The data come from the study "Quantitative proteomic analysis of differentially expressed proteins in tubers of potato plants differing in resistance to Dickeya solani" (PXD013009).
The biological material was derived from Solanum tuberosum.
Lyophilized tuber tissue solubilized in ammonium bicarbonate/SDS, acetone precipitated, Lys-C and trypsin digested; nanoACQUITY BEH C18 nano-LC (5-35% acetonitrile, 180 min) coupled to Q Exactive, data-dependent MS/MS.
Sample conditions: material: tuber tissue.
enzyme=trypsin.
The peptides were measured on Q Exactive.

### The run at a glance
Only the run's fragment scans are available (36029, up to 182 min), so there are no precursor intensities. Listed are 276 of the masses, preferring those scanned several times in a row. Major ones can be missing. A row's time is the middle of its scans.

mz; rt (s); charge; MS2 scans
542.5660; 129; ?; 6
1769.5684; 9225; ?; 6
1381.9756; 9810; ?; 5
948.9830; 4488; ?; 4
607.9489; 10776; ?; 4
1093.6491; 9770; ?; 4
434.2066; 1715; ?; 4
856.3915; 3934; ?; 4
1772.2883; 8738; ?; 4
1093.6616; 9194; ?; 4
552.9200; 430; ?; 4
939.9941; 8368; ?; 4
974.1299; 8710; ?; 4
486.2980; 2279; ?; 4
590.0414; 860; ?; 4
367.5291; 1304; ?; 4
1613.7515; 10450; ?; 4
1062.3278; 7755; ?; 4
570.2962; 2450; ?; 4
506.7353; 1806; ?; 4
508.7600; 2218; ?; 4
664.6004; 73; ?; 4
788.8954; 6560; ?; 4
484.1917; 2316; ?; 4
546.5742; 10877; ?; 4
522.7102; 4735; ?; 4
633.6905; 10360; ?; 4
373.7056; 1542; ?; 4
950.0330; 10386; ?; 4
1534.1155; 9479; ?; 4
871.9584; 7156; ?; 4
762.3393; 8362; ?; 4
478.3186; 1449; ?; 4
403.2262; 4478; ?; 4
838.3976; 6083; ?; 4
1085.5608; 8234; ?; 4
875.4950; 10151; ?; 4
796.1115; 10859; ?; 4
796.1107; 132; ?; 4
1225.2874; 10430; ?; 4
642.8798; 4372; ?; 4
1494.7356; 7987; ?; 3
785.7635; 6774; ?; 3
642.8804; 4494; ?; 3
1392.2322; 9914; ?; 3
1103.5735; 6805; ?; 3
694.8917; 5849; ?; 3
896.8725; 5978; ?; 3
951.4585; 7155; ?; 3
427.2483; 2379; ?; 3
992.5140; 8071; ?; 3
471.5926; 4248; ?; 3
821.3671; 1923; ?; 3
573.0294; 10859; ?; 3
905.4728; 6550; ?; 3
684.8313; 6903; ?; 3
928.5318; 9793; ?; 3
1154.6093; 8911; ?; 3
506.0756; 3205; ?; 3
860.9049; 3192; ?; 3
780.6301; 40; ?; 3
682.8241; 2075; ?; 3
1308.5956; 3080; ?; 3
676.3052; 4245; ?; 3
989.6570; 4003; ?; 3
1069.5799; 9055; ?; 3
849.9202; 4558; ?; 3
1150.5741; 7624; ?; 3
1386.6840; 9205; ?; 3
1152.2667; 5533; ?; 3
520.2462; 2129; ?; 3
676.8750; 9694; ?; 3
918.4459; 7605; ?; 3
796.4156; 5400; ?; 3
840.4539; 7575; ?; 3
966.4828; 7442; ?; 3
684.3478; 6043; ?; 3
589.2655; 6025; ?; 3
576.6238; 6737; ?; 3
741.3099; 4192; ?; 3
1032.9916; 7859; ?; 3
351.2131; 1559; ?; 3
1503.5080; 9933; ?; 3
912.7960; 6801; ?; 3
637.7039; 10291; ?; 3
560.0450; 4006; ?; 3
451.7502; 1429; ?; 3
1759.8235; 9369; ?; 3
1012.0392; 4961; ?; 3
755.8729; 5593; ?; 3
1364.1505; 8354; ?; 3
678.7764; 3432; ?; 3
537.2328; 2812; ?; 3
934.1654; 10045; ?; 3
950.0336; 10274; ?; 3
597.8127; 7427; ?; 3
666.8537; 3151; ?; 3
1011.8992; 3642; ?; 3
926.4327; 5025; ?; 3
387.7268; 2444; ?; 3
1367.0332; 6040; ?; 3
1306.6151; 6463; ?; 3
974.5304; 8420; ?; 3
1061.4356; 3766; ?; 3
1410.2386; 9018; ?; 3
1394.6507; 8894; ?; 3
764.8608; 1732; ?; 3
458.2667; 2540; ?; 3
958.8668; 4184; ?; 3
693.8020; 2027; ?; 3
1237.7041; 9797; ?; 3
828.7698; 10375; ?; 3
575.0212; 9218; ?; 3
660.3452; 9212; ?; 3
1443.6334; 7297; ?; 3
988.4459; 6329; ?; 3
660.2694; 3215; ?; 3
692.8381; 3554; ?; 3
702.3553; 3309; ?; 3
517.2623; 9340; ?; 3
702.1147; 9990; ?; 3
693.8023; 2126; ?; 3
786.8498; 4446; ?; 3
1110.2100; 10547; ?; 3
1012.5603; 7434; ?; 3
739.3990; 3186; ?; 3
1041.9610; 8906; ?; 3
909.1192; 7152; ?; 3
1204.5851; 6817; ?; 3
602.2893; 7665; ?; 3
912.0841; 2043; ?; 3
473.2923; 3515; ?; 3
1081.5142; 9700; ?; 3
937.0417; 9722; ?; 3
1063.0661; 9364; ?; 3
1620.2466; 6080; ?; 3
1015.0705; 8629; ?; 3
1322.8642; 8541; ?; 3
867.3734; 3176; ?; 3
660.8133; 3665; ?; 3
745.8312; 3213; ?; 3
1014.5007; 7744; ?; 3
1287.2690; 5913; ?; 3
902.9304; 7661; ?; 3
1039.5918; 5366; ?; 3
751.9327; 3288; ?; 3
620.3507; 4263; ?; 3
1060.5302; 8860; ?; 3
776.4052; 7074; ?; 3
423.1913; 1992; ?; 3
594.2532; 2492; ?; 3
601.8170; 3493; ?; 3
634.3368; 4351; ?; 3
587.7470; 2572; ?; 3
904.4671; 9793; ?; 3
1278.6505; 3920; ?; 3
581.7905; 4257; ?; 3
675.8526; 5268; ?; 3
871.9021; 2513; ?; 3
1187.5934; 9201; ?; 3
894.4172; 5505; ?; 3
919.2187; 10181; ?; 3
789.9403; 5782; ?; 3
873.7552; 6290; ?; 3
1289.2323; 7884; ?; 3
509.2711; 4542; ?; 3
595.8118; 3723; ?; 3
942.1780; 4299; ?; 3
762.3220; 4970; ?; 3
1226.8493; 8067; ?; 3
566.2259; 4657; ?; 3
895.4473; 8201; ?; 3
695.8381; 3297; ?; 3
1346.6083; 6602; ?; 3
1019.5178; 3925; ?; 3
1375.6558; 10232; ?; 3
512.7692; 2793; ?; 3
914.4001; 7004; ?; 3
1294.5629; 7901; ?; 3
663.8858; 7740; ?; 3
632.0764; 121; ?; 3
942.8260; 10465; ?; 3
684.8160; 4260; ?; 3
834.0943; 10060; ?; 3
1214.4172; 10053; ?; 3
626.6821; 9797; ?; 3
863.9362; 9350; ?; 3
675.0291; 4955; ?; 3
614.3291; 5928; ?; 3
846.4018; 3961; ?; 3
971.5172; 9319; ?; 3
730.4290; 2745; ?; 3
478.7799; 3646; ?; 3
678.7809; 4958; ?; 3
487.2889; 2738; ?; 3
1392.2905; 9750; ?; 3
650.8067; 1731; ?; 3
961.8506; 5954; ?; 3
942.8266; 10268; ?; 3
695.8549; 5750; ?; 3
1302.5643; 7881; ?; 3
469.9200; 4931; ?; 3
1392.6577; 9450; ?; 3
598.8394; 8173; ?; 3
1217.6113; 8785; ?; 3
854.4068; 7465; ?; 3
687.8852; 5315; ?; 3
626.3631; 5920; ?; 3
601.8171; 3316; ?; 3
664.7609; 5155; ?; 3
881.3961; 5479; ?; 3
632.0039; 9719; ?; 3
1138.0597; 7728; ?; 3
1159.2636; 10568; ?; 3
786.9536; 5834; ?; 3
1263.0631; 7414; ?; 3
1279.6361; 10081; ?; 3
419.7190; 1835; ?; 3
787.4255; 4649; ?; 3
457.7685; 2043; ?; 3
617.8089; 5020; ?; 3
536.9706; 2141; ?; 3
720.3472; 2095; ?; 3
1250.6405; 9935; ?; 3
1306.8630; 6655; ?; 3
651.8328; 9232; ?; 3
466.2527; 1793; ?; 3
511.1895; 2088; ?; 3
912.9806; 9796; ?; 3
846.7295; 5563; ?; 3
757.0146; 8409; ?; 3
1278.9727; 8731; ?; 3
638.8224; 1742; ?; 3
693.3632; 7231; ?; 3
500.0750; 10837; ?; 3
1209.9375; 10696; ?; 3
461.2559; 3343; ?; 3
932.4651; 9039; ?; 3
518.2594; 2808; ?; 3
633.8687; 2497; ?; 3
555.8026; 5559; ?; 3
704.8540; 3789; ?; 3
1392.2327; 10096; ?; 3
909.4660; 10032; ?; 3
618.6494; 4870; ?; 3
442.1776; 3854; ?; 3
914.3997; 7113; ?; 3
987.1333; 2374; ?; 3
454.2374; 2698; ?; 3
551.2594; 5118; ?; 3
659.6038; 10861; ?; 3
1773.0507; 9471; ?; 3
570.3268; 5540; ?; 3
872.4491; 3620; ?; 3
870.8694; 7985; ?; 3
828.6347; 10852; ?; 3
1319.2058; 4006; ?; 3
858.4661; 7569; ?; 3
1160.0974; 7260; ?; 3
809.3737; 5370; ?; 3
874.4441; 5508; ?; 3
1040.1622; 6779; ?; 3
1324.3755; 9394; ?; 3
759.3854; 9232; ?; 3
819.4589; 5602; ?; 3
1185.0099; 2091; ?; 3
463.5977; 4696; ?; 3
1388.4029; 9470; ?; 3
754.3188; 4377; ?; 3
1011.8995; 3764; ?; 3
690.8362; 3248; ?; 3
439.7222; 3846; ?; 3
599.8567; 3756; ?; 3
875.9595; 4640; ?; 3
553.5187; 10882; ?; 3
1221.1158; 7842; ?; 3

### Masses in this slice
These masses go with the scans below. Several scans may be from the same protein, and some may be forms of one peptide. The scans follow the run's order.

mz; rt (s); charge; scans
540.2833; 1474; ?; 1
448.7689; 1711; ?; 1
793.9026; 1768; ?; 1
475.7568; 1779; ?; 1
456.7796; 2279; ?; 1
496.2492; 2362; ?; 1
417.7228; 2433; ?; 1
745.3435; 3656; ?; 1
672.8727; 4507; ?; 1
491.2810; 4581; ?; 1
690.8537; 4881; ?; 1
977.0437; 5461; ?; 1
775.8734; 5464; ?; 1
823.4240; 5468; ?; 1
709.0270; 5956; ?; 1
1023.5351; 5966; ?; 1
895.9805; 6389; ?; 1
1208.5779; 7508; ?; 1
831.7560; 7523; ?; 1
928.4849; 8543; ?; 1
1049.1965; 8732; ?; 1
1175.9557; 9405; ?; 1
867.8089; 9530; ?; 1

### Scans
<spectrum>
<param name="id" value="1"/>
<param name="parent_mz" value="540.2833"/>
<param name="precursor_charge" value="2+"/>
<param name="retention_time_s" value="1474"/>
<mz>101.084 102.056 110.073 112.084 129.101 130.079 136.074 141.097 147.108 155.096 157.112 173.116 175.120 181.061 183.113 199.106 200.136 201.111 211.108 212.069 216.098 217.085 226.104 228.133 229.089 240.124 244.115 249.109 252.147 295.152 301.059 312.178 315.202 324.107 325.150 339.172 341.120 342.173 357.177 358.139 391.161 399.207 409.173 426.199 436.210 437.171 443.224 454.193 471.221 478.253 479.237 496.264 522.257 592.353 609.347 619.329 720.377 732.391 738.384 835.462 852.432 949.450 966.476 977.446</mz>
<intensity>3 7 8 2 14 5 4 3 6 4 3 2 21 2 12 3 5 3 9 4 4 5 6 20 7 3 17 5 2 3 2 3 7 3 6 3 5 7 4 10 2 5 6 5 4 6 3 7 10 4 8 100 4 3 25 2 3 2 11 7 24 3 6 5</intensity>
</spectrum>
Top candidate: LNNEIPSHR
P(correct): 0.99
Annotated peaks:
ion	m/z
y1	175.120
y2	312.178
y3	399.207
y4	496.264
y5	609.347
y6	738.384
y7	852.432
y8	966.476
b2	228.133
b3	342.173
b4	471.221
y2-17	295.152
y4-18	478.253
y4-17	479.237
y4-17(2+)	240.124
y6-18	720.377
y8-17	949.450
b2-17	211.108
b3-17	325.150
b4-17	454.193
a2	200.136
a4	443.224
int(NEI)	357.177
immonium E	102.056
immonium H	110.073

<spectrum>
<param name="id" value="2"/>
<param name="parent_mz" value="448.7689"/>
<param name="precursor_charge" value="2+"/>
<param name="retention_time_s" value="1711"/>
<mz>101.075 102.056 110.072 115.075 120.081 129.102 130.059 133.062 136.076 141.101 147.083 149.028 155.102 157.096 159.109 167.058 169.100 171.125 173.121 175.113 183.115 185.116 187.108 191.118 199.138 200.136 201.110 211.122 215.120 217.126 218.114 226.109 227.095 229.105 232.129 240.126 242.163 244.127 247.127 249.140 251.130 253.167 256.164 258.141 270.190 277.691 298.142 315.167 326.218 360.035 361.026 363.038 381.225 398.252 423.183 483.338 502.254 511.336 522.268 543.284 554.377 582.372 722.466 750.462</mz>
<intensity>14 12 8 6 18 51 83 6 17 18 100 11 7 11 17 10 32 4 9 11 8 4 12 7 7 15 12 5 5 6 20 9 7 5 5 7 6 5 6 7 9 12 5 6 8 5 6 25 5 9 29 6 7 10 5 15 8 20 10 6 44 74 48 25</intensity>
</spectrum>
Top candidate: LRQLAPAQ
P(correct): 0.99
Annotated peaks:
ion	m/z
y2	218.114
y3	315.167
b2	270.190
b3	398.252
b4	511.336
b5	582.372
b7	750.462
y3-17	298.142
b2-17	253.167
b3-17	381.225
a4	483.338
a5	554.377
a7	722.466

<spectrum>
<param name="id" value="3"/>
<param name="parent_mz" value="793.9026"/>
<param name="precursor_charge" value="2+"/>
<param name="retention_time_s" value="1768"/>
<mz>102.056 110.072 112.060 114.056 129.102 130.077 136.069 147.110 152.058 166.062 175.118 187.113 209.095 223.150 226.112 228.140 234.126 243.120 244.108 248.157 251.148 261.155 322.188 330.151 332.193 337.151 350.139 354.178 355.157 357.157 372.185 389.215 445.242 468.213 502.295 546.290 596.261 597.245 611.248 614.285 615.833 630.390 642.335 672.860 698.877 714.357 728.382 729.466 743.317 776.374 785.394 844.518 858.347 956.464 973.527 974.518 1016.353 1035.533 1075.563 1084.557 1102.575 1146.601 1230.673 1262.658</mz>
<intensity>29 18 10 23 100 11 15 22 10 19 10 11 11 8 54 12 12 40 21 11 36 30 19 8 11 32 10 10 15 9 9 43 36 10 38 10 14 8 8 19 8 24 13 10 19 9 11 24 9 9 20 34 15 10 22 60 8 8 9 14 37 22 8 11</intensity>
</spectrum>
Top candidate: (+42.01)-AENKEEDVKLGANK
P(correct): 0.99
Annotated peaks:
ion	m/z
y1	147.110
y2	261.155
y3	332.193
y4	389.215
y5	502.295
y6	630.390
y7	729.466
y9	973.527
y10	1102.575
y11	1230.673
y11(2+)	615.833
y12(2+)	672.860
b1	114.056
b5	614.285
b6	743.317
b7	858.347
y1-18	129.102
y4-17	372.185
y10-18	1084.557
y13-18(2+)	728.382
b4-17	468.213
b5-18	596.261
b5-17	597.245
parent-17(2+)	785.394
immonium E	102.056

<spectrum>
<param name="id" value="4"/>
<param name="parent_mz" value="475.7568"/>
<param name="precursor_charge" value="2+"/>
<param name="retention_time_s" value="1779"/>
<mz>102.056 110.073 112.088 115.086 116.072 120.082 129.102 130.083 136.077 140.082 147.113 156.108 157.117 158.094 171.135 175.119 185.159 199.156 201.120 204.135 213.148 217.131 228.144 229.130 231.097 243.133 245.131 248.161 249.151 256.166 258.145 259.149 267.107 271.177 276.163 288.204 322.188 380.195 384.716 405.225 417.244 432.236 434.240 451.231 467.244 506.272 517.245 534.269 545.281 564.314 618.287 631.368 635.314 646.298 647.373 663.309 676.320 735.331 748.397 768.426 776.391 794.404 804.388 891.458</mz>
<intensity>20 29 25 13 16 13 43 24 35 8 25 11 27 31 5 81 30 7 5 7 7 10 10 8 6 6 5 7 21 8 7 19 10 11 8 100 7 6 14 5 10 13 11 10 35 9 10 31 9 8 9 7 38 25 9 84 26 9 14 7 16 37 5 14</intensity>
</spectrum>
Top candidate: RFTEELR
P(correct): 0.98
Annotated peaks:
ion	m/z
y1	175.119
y2	288.204
y3	417.244
y6	794.404
b3	405.225
b4	534.269
b5	663.309
b6	776.391
y1-17	158.094
y2-17	271.177
b4-17	517.245
a4	506.272
a5	635.314
a6	748.397
parent-17(2+)	467.244
immonium E	102.056
immonium R-17	112.088
immonium F	120.082

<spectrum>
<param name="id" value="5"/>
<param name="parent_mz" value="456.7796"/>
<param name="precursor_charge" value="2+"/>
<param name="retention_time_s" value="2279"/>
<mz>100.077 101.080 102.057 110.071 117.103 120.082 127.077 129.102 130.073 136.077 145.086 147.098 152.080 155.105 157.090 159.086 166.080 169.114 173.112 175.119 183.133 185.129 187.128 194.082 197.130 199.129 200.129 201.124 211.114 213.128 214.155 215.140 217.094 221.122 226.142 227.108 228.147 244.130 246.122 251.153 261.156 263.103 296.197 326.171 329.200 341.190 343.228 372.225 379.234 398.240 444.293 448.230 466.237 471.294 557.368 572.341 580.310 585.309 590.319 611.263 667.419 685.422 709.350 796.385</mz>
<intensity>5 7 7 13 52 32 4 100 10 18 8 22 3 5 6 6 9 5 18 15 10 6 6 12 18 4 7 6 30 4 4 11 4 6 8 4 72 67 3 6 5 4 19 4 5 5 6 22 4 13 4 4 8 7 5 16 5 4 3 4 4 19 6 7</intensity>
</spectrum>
Top candidate: VQLPTINK
P(correct): 0.55
Not ruled out: something unlisted (0.45)
Annotated peaks:
ion	m/z
y2	261.156
y5	572.341
y6	685.422
y1-18	129.102
y2-17	244.130
y6-18	667.419
y7-18(2+)	398.240

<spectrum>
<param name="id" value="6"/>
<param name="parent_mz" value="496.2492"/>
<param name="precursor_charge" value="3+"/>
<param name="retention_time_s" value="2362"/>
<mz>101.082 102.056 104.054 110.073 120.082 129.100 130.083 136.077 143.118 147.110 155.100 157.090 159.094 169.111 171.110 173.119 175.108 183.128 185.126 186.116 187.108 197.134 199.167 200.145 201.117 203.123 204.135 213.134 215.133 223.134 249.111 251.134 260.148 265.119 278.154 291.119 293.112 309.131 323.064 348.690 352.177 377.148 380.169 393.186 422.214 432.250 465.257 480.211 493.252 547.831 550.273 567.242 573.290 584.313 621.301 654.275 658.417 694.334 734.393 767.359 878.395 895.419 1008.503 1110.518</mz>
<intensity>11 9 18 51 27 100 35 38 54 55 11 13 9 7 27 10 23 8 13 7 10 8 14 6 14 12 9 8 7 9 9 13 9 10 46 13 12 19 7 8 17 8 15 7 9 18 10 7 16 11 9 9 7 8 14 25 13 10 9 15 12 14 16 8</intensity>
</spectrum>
Top candidate: VAGNHLQISSSDMK
P(correct): 0.99
Annotated peaks:
ion	m/z
y1	147.110
y2	278.154
y3	393.186
y4	480.211
y5	567.242
y6	654.275
y7	767.359
y8	895.419
y9	1008.503
y10(2+)	573.290
y13(2+)	694.334
b2	171.110
y1-18	129.100
y8-17	878.395
y11-18(2+)	621.301
b7-17(2+)	352.177
a2	143.118
int(GNH)	309.131
int(AGNH)	380.169
int(GNHL)	422.214
int(NHLQ)	493.252
immonium M	104.054
immonium H	110.073

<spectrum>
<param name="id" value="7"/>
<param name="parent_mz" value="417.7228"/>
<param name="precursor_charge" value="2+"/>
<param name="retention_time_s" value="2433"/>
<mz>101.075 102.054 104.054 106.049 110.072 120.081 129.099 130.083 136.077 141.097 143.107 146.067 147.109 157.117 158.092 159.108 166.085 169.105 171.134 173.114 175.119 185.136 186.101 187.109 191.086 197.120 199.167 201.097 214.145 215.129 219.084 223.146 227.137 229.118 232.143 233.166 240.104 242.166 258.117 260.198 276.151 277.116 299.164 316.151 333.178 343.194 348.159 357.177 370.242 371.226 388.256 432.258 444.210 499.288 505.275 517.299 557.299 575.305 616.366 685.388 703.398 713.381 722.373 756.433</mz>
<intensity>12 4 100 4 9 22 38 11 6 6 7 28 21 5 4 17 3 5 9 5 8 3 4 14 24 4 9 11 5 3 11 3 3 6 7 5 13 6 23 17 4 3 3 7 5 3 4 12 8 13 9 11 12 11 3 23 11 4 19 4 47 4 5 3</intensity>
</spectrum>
Top candidate: MSVEQLK
P(correct): 0.95
Annotated peaks:
ion	m/z
y2	260.198
y3	388.256
y4	517.299
y5	616.366
y6	703.398
y3-18	370.242
y3-17	371.226
y4-18	499.288
y6-18	685.388
y6-18(2+)	343.194
a2	191.086
int(SVE)	316.151
int(VEQ)	357.177
int(SVEQ)	444.210
immonium E	102.054
immonium M	104.054

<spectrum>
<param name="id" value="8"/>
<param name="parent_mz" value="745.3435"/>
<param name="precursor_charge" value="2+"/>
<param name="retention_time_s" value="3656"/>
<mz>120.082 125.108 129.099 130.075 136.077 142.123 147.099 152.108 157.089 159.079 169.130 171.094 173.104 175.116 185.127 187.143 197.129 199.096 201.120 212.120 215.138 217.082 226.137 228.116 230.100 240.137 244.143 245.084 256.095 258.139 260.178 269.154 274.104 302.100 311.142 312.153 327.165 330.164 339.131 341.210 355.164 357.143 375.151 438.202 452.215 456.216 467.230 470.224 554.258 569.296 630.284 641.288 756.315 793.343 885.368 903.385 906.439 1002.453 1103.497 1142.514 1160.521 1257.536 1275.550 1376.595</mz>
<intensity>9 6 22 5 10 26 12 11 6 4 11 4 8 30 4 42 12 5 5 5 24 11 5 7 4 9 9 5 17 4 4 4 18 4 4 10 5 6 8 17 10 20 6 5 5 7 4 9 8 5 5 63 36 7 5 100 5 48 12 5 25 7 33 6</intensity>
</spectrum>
Top candidate: LTDGTVFDSSYER
P(correct): 0.99
Annotated peaks:
ion	m/z
y4	554.258
y5	641.288
y6	756.315
y7	903.385
y8	1002.453
y9	1103.497
y10	1160.521
y11	1275.550
y12	1376.595
b2	215.138
b3	330.164
y7-18	885.368
y10-18	1142.514
y11-18	1257.536
b2-18	197.129
b3-18	312.153
b5-18	470.224
b6-18	569.296
a2	187.143
int(TD)	217.082
int(TDG)	274.104
int(TDGT)	375.151
immonium F	120.082
immonium Y	136.077

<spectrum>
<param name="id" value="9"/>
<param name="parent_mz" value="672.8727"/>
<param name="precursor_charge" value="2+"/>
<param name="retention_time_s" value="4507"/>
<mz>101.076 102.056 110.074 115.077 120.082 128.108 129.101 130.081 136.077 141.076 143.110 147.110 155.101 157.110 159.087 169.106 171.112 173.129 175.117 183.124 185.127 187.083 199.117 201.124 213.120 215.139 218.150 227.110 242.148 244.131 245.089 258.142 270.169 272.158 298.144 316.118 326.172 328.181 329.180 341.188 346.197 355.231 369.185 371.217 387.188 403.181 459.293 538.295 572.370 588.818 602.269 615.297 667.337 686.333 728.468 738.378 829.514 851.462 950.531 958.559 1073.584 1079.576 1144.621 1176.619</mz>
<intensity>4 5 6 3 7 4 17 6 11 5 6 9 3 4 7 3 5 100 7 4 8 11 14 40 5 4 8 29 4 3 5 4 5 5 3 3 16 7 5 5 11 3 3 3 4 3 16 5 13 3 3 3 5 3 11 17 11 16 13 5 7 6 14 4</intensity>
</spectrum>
Top candidate: SIADETGVILQAK
P(correct): 0.99
Annotated peaks:
ion	m/z
y2	218.150
y4	459.293
y5	572.370
y7	728.468
y8	829.514
y9	958.559
y10	1073.584
y11	1144.621
b2	201.124
b3	272.158
b4	387.188
y1-18	129.101
y3-17	329.180
a2	173.129
int(IA)	185.127
int(LQ)	242.148
immonium E	102.056
Further peaks fit a co-eluting peptide: VAPEVIAEYTVR (2+, m/z 673.87): b2 171.112, y1 175.117, y4 538.295, y5 667.337, y6 738.378, y7 851.462, y8 950.531, y9 1079.576, y10 1176.619

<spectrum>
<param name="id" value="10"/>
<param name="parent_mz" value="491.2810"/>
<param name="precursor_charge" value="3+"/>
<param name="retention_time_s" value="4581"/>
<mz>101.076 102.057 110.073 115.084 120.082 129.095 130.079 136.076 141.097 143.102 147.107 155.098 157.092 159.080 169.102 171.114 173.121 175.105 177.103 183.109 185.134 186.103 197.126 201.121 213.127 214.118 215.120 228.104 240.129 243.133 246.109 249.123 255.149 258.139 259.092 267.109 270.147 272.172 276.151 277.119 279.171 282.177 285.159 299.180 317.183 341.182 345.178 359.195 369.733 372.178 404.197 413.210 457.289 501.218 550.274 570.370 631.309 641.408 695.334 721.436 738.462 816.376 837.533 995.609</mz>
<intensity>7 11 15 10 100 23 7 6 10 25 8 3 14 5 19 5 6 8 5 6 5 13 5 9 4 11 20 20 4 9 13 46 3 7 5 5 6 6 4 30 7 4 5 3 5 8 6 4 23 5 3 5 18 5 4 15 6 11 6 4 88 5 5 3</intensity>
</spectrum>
Top candidate: FELSSAVPAIGKPR
P(correct): 0.99
Annotated peaks:
ion	m/z
y2	272.172
y4	457.289
y5	570.370
y6	641.408
y7	738.462
y7(2+)	369.733
y8	837.533
y10	995.609
b2	277.119
y2-17	255.149
y7-17	721.436
a2	249.123
int(AV)	171.114
int(EL)	243.133
int(SSA)	246.109
int(SSAV)	345.178
int(LSSA)	359.195
immonium E	102.057
immonium F	120.082

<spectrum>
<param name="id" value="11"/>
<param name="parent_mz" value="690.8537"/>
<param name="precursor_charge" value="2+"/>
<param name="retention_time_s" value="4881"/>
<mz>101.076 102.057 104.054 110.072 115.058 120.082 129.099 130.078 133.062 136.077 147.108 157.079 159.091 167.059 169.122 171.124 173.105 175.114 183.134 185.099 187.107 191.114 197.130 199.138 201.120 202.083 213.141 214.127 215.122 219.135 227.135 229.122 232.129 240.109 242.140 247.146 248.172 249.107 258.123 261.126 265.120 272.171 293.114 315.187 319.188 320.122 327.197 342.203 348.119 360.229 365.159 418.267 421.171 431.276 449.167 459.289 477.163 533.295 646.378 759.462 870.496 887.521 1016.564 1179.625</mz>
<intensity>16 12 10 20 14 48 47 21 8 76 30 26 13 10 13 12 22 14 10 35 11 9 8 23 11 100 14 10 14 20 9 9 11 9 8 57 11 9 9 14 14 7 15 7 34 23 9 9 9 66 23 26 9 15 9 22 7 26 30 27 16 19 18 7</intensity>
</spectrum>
Top candidate: SNYEQLLDVATK
P(correct): 0.99
Annotated peaks:
ion	m/z
y4	418.267
y5	533.295
y6	646.378
y7	759.462
y8	887.521
y9	1016.564
y10	1179.625
b2	202.083
y8-17	870.496
b3-17	348.119
b4-17	477.163
int(LLD)	342.203
int(YEQ)	421.171
immonium Y	136.077

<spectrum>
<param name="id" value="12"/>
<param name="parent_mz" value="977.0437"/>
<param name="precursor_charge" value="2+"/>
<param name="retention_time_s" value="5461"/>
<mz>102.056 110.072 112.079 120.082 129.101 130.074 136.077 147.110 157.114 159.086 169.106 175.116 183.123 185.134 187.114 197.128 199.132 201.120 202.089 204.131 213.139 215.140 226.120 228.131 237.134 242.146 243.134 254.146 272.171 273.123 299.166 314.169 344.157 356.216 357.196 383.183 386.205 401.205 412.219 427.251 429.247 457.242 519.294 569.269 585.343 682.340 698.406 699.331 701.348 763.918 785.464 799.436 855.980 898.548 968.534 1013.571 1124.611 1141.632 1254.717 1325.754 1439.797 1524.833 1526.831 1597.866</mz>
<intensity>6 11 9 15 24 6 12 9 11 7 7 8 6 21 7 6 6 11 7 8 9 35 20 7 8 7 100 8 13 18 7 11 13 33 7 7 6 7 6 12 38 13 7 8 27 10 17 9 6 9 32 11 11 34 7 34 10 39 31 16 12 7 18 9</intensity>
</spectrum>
Top candidate: LEIASNALQDLSLRPQGK
P(correct): 0.99
Annotated peaks:
ion	m/z
y2	204.131
y4	429.247
y5	585.343
y7	785.464
y8	898.548
y9	1013.571
y10	1141.632
y11	1254.717
y12	1325.754
y13	1439.797
y14	1526.831
y14(2+)	763.918
y15	1597.866
y15(2+)	799.436
y16(2+)	855.980
b2	243.134
b3	356.216
b4	427.251
b14	1524.833
y1-18	129.101
y4-17	412.219
y10-17	1124.611
b7-17	682.340
a2	215.140
parent-17(2+)	968.534
int(PQ)	226.120
int(EIA)	314.169
int(ASNA)	344.157
int(IASN)	386.205
int(EIAS)	401.205
immonium E	102.056

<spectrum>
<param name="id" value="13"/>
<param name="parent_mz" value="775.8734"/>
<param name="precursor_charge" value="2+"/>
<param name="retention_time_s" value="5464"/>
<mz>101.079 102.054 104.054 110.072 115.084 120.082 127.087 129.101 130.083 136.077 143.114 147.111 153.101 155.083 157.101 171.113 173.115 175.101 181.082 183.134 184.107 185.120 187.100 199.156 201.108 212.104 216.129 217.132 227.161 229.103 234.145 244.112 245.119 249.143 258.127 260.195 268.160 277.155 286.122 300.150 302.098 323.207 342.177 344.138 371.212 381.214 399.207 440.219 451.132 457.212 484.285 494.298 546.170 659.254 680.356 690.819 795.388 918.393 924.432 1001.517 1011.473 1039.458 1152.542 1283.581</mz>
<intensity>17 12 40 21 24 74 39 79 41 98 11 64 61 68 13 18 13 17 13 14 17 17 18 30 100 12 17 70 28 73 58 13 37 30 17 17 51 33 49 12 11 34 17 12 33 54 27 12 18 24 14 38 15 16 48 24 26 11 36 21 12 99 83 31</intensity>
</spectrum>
Top candidate: IGPMLDEDGELFSK
P(correct): 0.99
Annotated peaks:
ion	m/z
y1	147.111
y2	234.145
y3	381.214
y4	494.298
y6	680.356
y7	795.388
y8	924.432
y9	1039.458
y10	1152.542
y11	1283.581
y12(2+)	690.819
b2	171.113
b4	399.207
y1-18	129.101
b2-18	153.101
a4	371.212
int(GPM)	286.122
int(EDG)	302.098
int(PMLD)	457.212
immonium E	102.054
immonium M	104.054
immonium F	120.082

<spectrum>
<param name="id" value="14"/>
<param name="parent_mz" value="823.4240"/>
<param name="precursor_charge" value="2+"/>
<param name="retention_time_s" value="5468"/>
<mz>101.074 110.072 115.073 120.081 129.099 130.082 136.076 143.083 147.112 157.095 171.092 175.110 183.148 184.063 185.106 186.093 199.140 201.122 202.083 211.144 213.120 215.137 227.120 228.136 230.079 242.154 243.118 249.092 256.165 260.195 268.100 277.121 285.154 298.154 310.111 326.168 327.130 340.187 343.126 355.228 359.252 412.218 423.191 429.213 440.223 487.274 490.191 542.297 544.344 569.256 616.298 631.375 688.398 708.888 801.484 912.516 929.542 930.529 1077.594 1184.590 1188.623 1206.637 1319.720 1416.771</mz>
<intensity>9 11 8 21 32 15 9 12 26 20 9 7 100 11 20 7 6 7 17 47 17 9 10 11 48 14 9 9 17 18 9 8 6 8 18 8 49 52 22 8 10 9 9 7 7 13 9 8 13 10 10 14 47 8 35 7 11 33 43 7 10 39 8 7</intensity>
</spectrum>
Top candidate: NDPIEFELGSGQVIK
P(correct): 0.99
Annotated peaks:
ion	m/z
y1	147.112
y2	260.195
y5	544.344
y6	631.375
y7	688.398
y8	801.484
y9	930.529
y10	1077.594
y11	1206.637
y12	1319.720
y13	1416.771
y13(2+)	708.888
b2	230.079
b3	327.130
b5	569.256
y9-18	912.516
y11-18	1188.623
b4-17	423.191
a2	202.083
int(PI-28)	183.148
int(PI)	211.144
int(QV)	228.136
int(GQV)	285.154
int(DPI)	326.168
int(PIE)	340.187
int(PIEFE)	616.298
immonium F	120.081

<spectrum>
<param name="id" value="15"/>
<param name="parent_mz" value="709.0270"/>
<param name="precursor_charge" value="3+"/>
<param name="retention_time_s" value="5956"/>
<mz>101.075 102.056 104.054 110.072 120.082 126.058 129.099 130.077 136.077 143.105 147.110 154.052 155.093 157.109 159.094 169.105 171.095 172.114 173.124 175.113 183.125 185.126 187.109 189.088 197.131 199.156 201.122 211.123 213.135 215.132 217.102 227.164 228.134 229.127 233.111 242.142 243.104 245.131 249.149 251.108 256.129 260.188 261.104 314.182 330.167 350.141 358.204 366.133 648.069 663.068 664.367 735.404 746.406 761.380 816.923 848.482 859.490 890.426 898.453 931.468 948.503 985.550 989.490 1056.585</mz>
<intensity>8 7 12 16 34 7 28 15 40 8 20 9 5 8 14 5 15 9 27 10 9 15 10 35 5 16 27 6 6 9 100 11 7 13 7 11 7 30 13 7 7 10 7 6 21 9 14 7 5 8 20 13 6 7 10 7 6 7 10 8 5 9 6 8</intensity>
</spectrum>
Top candidate: SEIYSDFVQAHLAPSGYLK
P(correct): 0.90
Annotated peaks:
ion	m/z
y6	664.367
y7	735.404
y8	848.482
y9	985.550
y10	1056.585
y15(2+)	816.923
y16(2+)	898.453
b3	330.167
a2	189.088
int(APS)	256.129
immonium E	102.056
immonium H	110.072
immonium F	120.082
immonium Y	136.077

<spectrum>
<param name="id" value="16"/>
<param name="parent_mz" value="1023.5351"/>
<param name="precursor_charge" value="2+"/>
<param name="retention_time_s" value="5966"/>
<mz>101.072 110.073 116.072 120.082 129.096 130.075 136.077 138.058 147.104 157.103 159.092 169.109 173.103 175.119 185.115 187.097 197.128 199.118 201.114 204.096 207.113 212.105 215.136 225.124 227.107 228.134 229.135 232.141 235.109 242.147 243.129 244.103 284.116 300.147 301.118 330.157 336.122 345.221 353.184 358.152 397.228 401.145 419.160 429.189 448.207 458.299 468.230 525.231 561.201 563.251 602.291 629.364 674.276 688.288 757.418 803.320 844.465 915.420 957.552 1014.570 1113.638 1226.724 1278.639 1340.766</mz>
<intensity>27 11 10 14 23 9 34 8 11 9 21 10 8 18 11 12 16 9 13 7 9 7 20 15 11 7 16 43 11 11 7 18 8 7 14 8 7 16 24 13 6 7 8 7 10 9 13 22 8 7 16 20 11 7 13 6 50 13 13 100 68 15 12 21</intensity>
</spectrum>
Top candidate: ELQDGYNIVGLSQGNLIGR
P(correct): 0.99
Annotated peaks:
ion	m/z
y1	175.119
y2	232.141
y3	345.221
y8	844.465
y9	957.552
y10	1014.570
y11	1113.638
y12	1226.724
y13	1340.766
b2-18	225.124
b3-18	353.184
b5-18	525.231
b6-18	688.288
b7-17	803.320
b8-18	915.420
int(NI)	228.134
int(DGY)	336.122
immonium Q	101.072
immonium Y	136.077

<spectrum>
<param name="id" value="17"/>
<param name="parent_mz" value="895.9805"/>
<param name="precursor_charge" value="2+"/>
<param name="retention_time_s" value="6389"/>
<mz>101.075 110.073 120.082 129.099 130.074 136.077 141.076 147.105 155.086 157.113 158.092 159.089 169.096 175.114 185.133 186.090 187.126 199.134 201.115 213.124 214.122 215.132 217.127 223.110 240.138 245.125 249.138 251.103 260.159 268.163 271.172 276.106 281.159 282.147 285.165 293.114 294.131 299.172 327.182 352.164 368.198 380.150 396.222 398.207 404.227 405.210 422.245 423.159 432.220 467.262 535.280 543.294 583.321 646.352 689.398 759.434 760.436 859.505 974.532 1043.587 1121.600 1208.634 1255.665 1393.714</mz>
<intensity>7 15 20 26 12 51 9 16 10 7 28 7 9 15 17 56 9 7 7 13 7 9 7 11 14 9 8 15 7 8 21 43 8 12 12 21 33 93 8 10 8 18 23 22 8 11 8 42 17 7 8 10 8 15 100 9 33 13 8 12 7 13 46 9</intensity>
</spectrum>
Top candidate: NALVNASFDVAPGLQFK
P(correct): 0.90
Annotated peaks:
ion	m/z
y3	422.245
y6	689.398
y7	760.436
y8	859.505
y9	974.532
y10	1121.600
y11	1208.634
y13	1393.714
b2	186.090
b3	299.172
b6	583.321
y3-18	404.227
y3-17	405.210
b3-18	281.159
b3-17	282.147
a2	158.092
int(PGLQ)	396.222
int(PGLQF)	543.294
immonium F	120.082

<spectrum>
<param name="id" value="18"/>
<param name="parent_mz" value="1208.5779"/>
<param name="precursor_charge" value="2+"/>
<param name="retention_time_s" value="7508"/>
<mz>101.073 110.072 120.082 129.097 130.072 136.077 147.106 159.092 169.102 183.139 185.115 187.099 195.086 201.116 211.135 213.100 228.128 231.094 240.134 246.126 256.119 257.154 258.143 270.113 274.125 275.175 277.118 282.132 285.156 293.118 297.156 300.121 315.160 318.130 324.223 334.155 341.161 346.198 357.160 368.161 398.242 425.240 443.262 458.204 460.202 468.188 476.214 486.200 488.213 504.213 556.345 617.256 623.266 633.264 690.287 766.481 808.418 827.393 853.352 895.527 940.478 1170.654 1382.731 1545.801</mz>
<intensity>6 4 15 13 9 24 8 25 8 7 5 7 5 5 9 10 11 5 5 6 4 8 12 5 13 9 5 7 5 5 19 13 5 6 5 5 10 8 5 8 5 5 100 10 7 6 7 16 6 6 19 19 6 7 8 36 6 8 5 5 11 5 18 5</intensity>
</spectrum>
Top candidate: ETSWFGYYPDGAFEPILPAQK
P(correct): 0.99
Annotated peaks:
ion	m/z
y2	275.175
y4	443.262
y5	556.345
y7	766.481
y8	895.527
y11	1170.654
y13	1382.731
y14	1545.801
b3	318.130
b4	504.213
y2-17	258.143
b3-18	300.121
b4-18	486.200
b5-18	633.264
b6-18	690.287
b7-18	853.352
a4	476.214
int(FE)	277.118
int(PAQ)	297.156
int(WF)	334.155
int(FGY)	368.161
int(PDGAF)	488.213
int(PDGAFE)	617.256
immonium F	120.082
immonium Y	136.077
immonium W	159.092

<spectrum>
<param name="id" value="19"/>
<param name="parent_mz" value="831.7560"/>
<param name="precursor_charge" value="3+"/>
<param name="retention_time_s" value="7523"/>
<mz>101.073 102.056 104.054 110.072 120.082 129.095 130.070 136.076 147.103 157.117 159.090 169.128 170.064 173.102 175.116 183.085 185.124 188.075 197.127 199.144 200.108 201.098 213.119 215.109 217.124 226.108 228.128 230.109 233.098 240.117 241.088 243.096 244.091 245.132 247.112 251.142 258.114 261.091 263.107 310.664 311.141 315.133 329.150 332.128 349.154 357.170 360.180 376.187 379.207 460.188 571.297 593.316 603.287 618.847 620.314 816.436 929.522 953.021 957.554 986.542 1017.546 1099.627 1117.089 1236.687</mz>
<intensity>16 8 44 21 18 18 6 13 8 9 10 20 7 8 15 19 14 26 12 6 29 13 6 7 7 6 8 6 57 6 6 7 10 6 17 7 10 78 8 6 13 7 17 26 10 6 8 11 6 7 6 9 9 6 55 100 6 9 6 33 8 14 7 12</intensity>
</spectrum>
Top candidate: MEAQEAENLLQHLGIPVPYNAR
P(correct): 0.99
Annotated peaks:
ion	m/z
y5	620.314
y5(2+)	310.664
y7	816.436
y8	929.522
y9	986.542
y10	1099.627
y11	1236.687
y11(2+)	618.847
y17(2+)	953.021
y18(2+)	1017.546
y20(2+)	1117.089
b2	261.091
b3	332.128
b4	460.188
y5-17	603.287
a2	233.098
int(PV)	197.127
int(EN)	244.091
int(AEN)	315.133
int(YNA)	349.154
int(LQH)	379.207
immonium Q	101.073
immonium E	102.056
immonium M	104.054
immonium H	110.072
immonium Y	136.076

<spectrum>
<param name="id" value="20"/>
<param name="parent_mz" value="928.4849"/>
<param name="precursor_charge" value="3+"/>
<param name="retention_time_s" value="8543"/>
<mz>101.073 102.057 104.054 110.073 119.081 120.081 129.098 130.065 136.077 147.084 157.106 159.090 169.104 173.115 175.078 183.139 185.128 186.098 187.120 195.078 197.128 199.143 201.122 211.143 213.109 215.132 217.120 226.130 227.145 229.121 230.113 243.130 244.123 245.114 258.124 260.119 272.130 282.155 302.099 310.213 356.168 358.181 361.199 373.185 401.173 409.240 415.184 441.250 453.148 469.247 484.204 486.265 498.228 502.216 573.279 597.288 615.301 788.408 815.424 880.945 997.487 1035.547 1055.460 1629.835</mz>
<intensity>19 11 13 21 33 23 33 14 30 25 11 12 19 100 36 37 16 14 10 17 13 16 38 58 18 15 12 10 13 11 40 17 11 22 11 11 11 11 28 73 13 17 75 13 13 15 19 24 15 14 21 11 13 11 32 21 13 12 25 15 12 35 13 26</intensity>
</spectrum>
Top candidate: TVGDEIVPLVMPFIQENISKPDWR
P(correct): 0.90
Annotated peaks:
ion	m/z
y2	361.199
y4	573.279
y6	788.408
y13	1629.835
y13(2+)	815.424
y14(2+)	880.945
y17(2+)	1035.547
b2	201.122
b5	502.216
b6	615.301
b5-18	484.204
b6-18	597.288
int(GDE)	302.099
int(IVP)	310.213
int(GDEI)	415.184
int(PLVM)	441.250
immonium E	102.057
immonium M	104.054
immonium F	120.081
immonium W	159.090

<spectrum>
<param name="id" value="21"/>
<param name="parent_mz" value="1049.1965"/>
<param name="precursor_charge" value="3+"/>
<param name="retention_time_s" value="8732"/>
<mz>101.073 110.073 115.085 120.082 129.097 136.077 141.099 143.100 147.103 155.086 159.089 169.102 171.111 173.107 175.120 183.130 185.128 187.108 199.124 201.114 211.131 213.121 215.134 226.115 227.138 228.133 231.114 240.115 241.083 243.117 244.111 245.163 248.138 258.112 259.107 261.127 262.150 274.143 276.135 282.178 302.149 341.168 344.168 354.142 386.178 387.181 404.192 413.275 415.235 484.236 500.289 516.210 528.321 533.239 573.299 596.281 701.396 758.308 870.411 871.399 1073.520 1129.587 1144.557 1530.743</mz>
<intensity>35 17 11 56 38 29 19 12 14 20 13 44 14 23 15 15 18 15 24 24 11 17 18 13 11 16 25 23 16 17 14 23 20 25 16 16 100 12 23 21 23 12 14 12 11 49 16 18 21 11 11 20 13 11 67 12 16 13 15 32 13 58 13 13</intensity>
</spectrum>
Top candidate: QFQEQNLPGFLLSLSGELANEEKPVDSR
P(correct): 0.90
Annotated peaks:
ion	m/z
y1	175.120
y2	262.150
y5	573.299
y6	701.396
y9	1073.520
y10	1144.557
y14	1530.743
y21(2+)	1129.587
b2	276.135
b3	404.192
b4	533.239
b2-17	259.107
b3-18	386.178
b4-17	516.210
b6-17	758.308
b7-18	870.411
b7-17	871.399
a1	101.073
a2	248.138
int(LA)	185.128
int(NL)	228.133
int(PGF)	302.149
int(LPGF)	415.235
int(PGFLL)	528.321
immonium F	120.082

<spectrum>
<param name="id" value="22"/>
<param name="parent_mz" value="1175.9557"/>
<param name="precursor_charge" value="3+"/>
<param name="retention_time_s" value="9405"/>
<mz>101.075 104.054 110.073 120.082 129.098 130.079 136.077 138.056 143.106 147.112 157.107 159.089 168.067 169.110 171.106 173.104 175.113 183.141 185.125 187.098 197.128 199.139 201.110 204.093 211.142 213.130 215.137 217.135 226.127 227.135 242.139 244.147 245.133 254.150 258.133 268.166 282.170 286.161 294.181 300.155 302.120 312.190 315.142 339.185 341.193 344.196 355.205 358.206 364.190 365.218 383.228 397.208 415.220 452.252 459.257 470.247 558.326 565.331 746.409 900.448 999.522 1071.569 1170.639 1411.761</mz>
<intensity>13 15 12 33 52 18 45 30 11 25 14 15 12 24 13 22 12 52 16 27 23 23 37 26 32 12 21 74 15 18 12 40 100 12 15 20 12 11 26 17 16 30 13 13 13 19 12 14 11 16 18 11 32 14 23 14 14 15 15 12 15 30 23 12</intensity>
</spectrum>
Top candidate: MLVPLTASLYVPGTLDDADKVLVDVGTGYFVEK
P(correct): 0.40
Not ruled out: something unlisted (0.60)
Annotated peaks:
ion	m/z
y1	147.112
y8	900.448
y9	999.522
b2	245.133
b3	344.196
b11-18	1170.639
a2	217.135
int(VPG)	254.150
int(PLT-18)	294.181
int(PLT)	312.190
int(SLY)	364.190
int(PLTA)	383.228
immonium M	104.054
immonium F	120.082
immonium Y	136.077

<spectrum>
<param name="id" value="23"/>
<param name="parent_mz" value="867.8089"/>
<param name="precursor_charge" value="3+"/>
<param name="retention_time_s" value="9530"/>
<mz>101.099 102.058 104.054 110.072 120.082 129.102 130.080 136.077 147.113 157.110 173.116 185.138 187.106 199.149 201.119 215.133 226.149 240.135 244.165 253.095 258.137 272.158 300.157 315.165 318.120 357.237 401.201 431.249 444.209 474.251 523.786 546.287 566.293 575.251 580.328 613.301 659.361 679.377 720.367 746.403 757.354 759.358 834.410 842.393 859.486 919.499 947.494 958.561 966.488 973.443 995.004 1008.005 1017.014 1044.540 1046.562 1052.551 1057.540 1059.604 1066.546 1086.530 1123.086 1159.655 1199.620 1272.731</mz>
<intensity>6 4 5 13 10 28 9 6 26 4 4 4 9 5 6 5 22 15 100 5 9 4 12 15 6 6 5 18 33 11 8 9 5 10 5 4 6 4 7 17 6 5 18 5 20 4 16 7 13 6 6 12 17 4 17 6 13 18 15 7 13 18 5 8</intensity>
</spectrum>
Top candidate: RFSSLENLVLIMFEHDTVLIPK
P(correct): 0.99
Annotated peaks:
ion	m/z
y1	147.113
y2	244.165
b6	720.367
b7	834.410
b8	947.494
b8(2+)	474.251
b9	1046.562
b9(2+)	523.786
b10	1159.655
b10(2+)	580.328
b11	1272.731
b16(2+)	966.488
b17(2+)	1017.014
b18(2+)	1066.546
b19(2+)	1123.086
y1-18	129.102
b17-18(2+)	1008.005
b18-18(2+)	1057.540
a8	919.499
int(HD)	253.095
int(SLEN)	444.209
immonium M	104.054
immonium H	110.072
immonium F	120.082

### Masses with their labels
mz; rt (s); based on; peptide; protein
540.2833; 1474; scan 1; LNNEIPSHR; Palmitoyl-protein thioesterase 1 (A0ABQ7U7X0)
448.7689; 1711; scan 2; LRQLAPAQ; Prefoldin subunit 5 (A0ABQ7WIX1)
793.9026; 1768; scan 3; (+42.01)-AENKEEDVKLGANK; Uncharacterized protein (A0ABQ7UZA9)
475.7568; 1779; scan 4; RFTEELR; Palmitoyl-protein thioesterase 1 (A0ABQ7U7X0)
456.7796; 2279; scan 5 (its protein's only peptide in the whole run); VQLPTINK (uncertain); Heat shock protein binding protein (A0ABQ7V571), if the peptide is right (rests on one peptide)
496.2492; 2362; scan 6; VAGNHLQISSSDMK; Palmitoyl-protein thioesterase 1 (A0ABQ7U7X0)
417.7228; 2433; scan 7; MSVEQLK; Prefoldin subunit 5 (A0ABQ7WIX1)
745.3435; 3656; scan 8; LTDGTVFDSSYER; peptidylprolyl isomerase (A0ABQ7TUU0)
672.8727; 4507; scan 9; SIADETGVILQAK; Prefoldin subunit 5 (A0ABQ7WIX1)
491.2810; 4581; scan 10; FELSSAVPAIGKPR; Outer envelope pore protein 37, chloroplastic (A0ABQ7UYR9)
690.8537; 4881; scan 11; SNYEQLLDVATK; Prefoldin subunit 5 (A0ABQ7WIX1)
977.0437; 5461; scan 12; LEIASNALQDLSLRPQGK; Prefoldin subunit 5 (A0ABQ7WIX1)
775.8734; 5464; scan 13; IGPMLDEDGELFSK; Cytosolic purine 5-nucleotidase (A0ABQ7W2B1)
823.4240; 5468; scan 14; NDPIEFELGSGQVIK; peptidylprolyl isomerase (A0ABQ7TUU0)
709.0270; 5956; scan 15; SEIYSDFVQAHLAPSGYLK; Palmitoyl-protein thioesterase 1 (A0ABQ7U7X0)
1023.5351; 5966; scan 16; ELQDGYNIVGLSQGNLIGR; Palmitoyl-protein thioesterase 1 (A0ABQ7U7X0)
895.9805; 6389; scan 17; NALVNASFDVAPGLQFK; Outer envelope pore protein 37, chloroplastic (A0ABQ7UYR9)
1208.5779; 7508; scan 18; ETSWFGYYPDGAFEPILPAQK; Palmitoyl-protein thioesterase 1 (A0ABQ7U7X0)
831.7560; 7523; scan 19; MEAQEAENLLQHLGIPVPYNAR; Cytosolic purine 5-nucleotidase (A0ABQ7W2B1)
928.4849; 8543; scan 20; TVGDEIVPLVMPFIQENISKPDWR; Importin N-terminal domain-containing protein (A0ABQ7VFW7)
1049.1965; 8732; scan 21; QFQEQNLPGFLLSLSGELANEEKPVDSR; Importin N-terminal domain-containing protein (A0ABQ7VFW7)
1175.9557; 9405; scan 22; MLVPLTASLYVPGTLDDADKVLVDVGTGYFVEK (only a guess); Prefoldin subunit 5 (A0ABQ7WIX1), if the peptide is right
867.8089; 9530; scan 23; RFSSLENLVLIMFEHDTVLIPK; Palmitoyl-protein thioesterase 1 (A0ABQ7U7X0)

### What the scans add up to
- Scans 1, 4, 6, 15, 16, 18 and 23: 7 peptides of Palmitoyl-protein thioesterase 1 (KY290_035425, A0ABQ7U7X0). These scans cover residues 46-52, 92-110, 156-174, 192-200, 207-249 and 274-287 of its 602 residues.
- Scans 2, 7, 9, 11 and 12: 5 peptides of Prefoldin subunit 5 (KY290_000265, A0ABQ7WIX1). These scans cover residues 11-17, 44-61, 113-124 and 127-147 of its 147 residues. Scan 22 may belong here too.
- Scans 8 and 14: 2 peptides of peptidylprolyl isomerase (KY290_036913, A0ABQ7TUU0). These scans cover residues 62-89 of its 149 residues.
- Scans 10 and 17: 2 peptides of Outer envelope pore protein 37, chloroplastic (KY290_020457, A0ABQ7UYR9). These scans cover residues 112-128 and 153-166 of its 340 residues.
- Scans 13 and 19: 2 peptides of Cytosolic purine 5-nucleotidase (KY290_012026, A0ABQ7W2B1). These scans cover residues 112-133 and 540-553 of its 610 residues.
- Scans 20 and 21: 2 peptides of Importin N-terminal domain-containing protein (KY290_018305, A0ABQ7VFW7). These scans cover residues 36-63 and 366-389 of its 878 residues.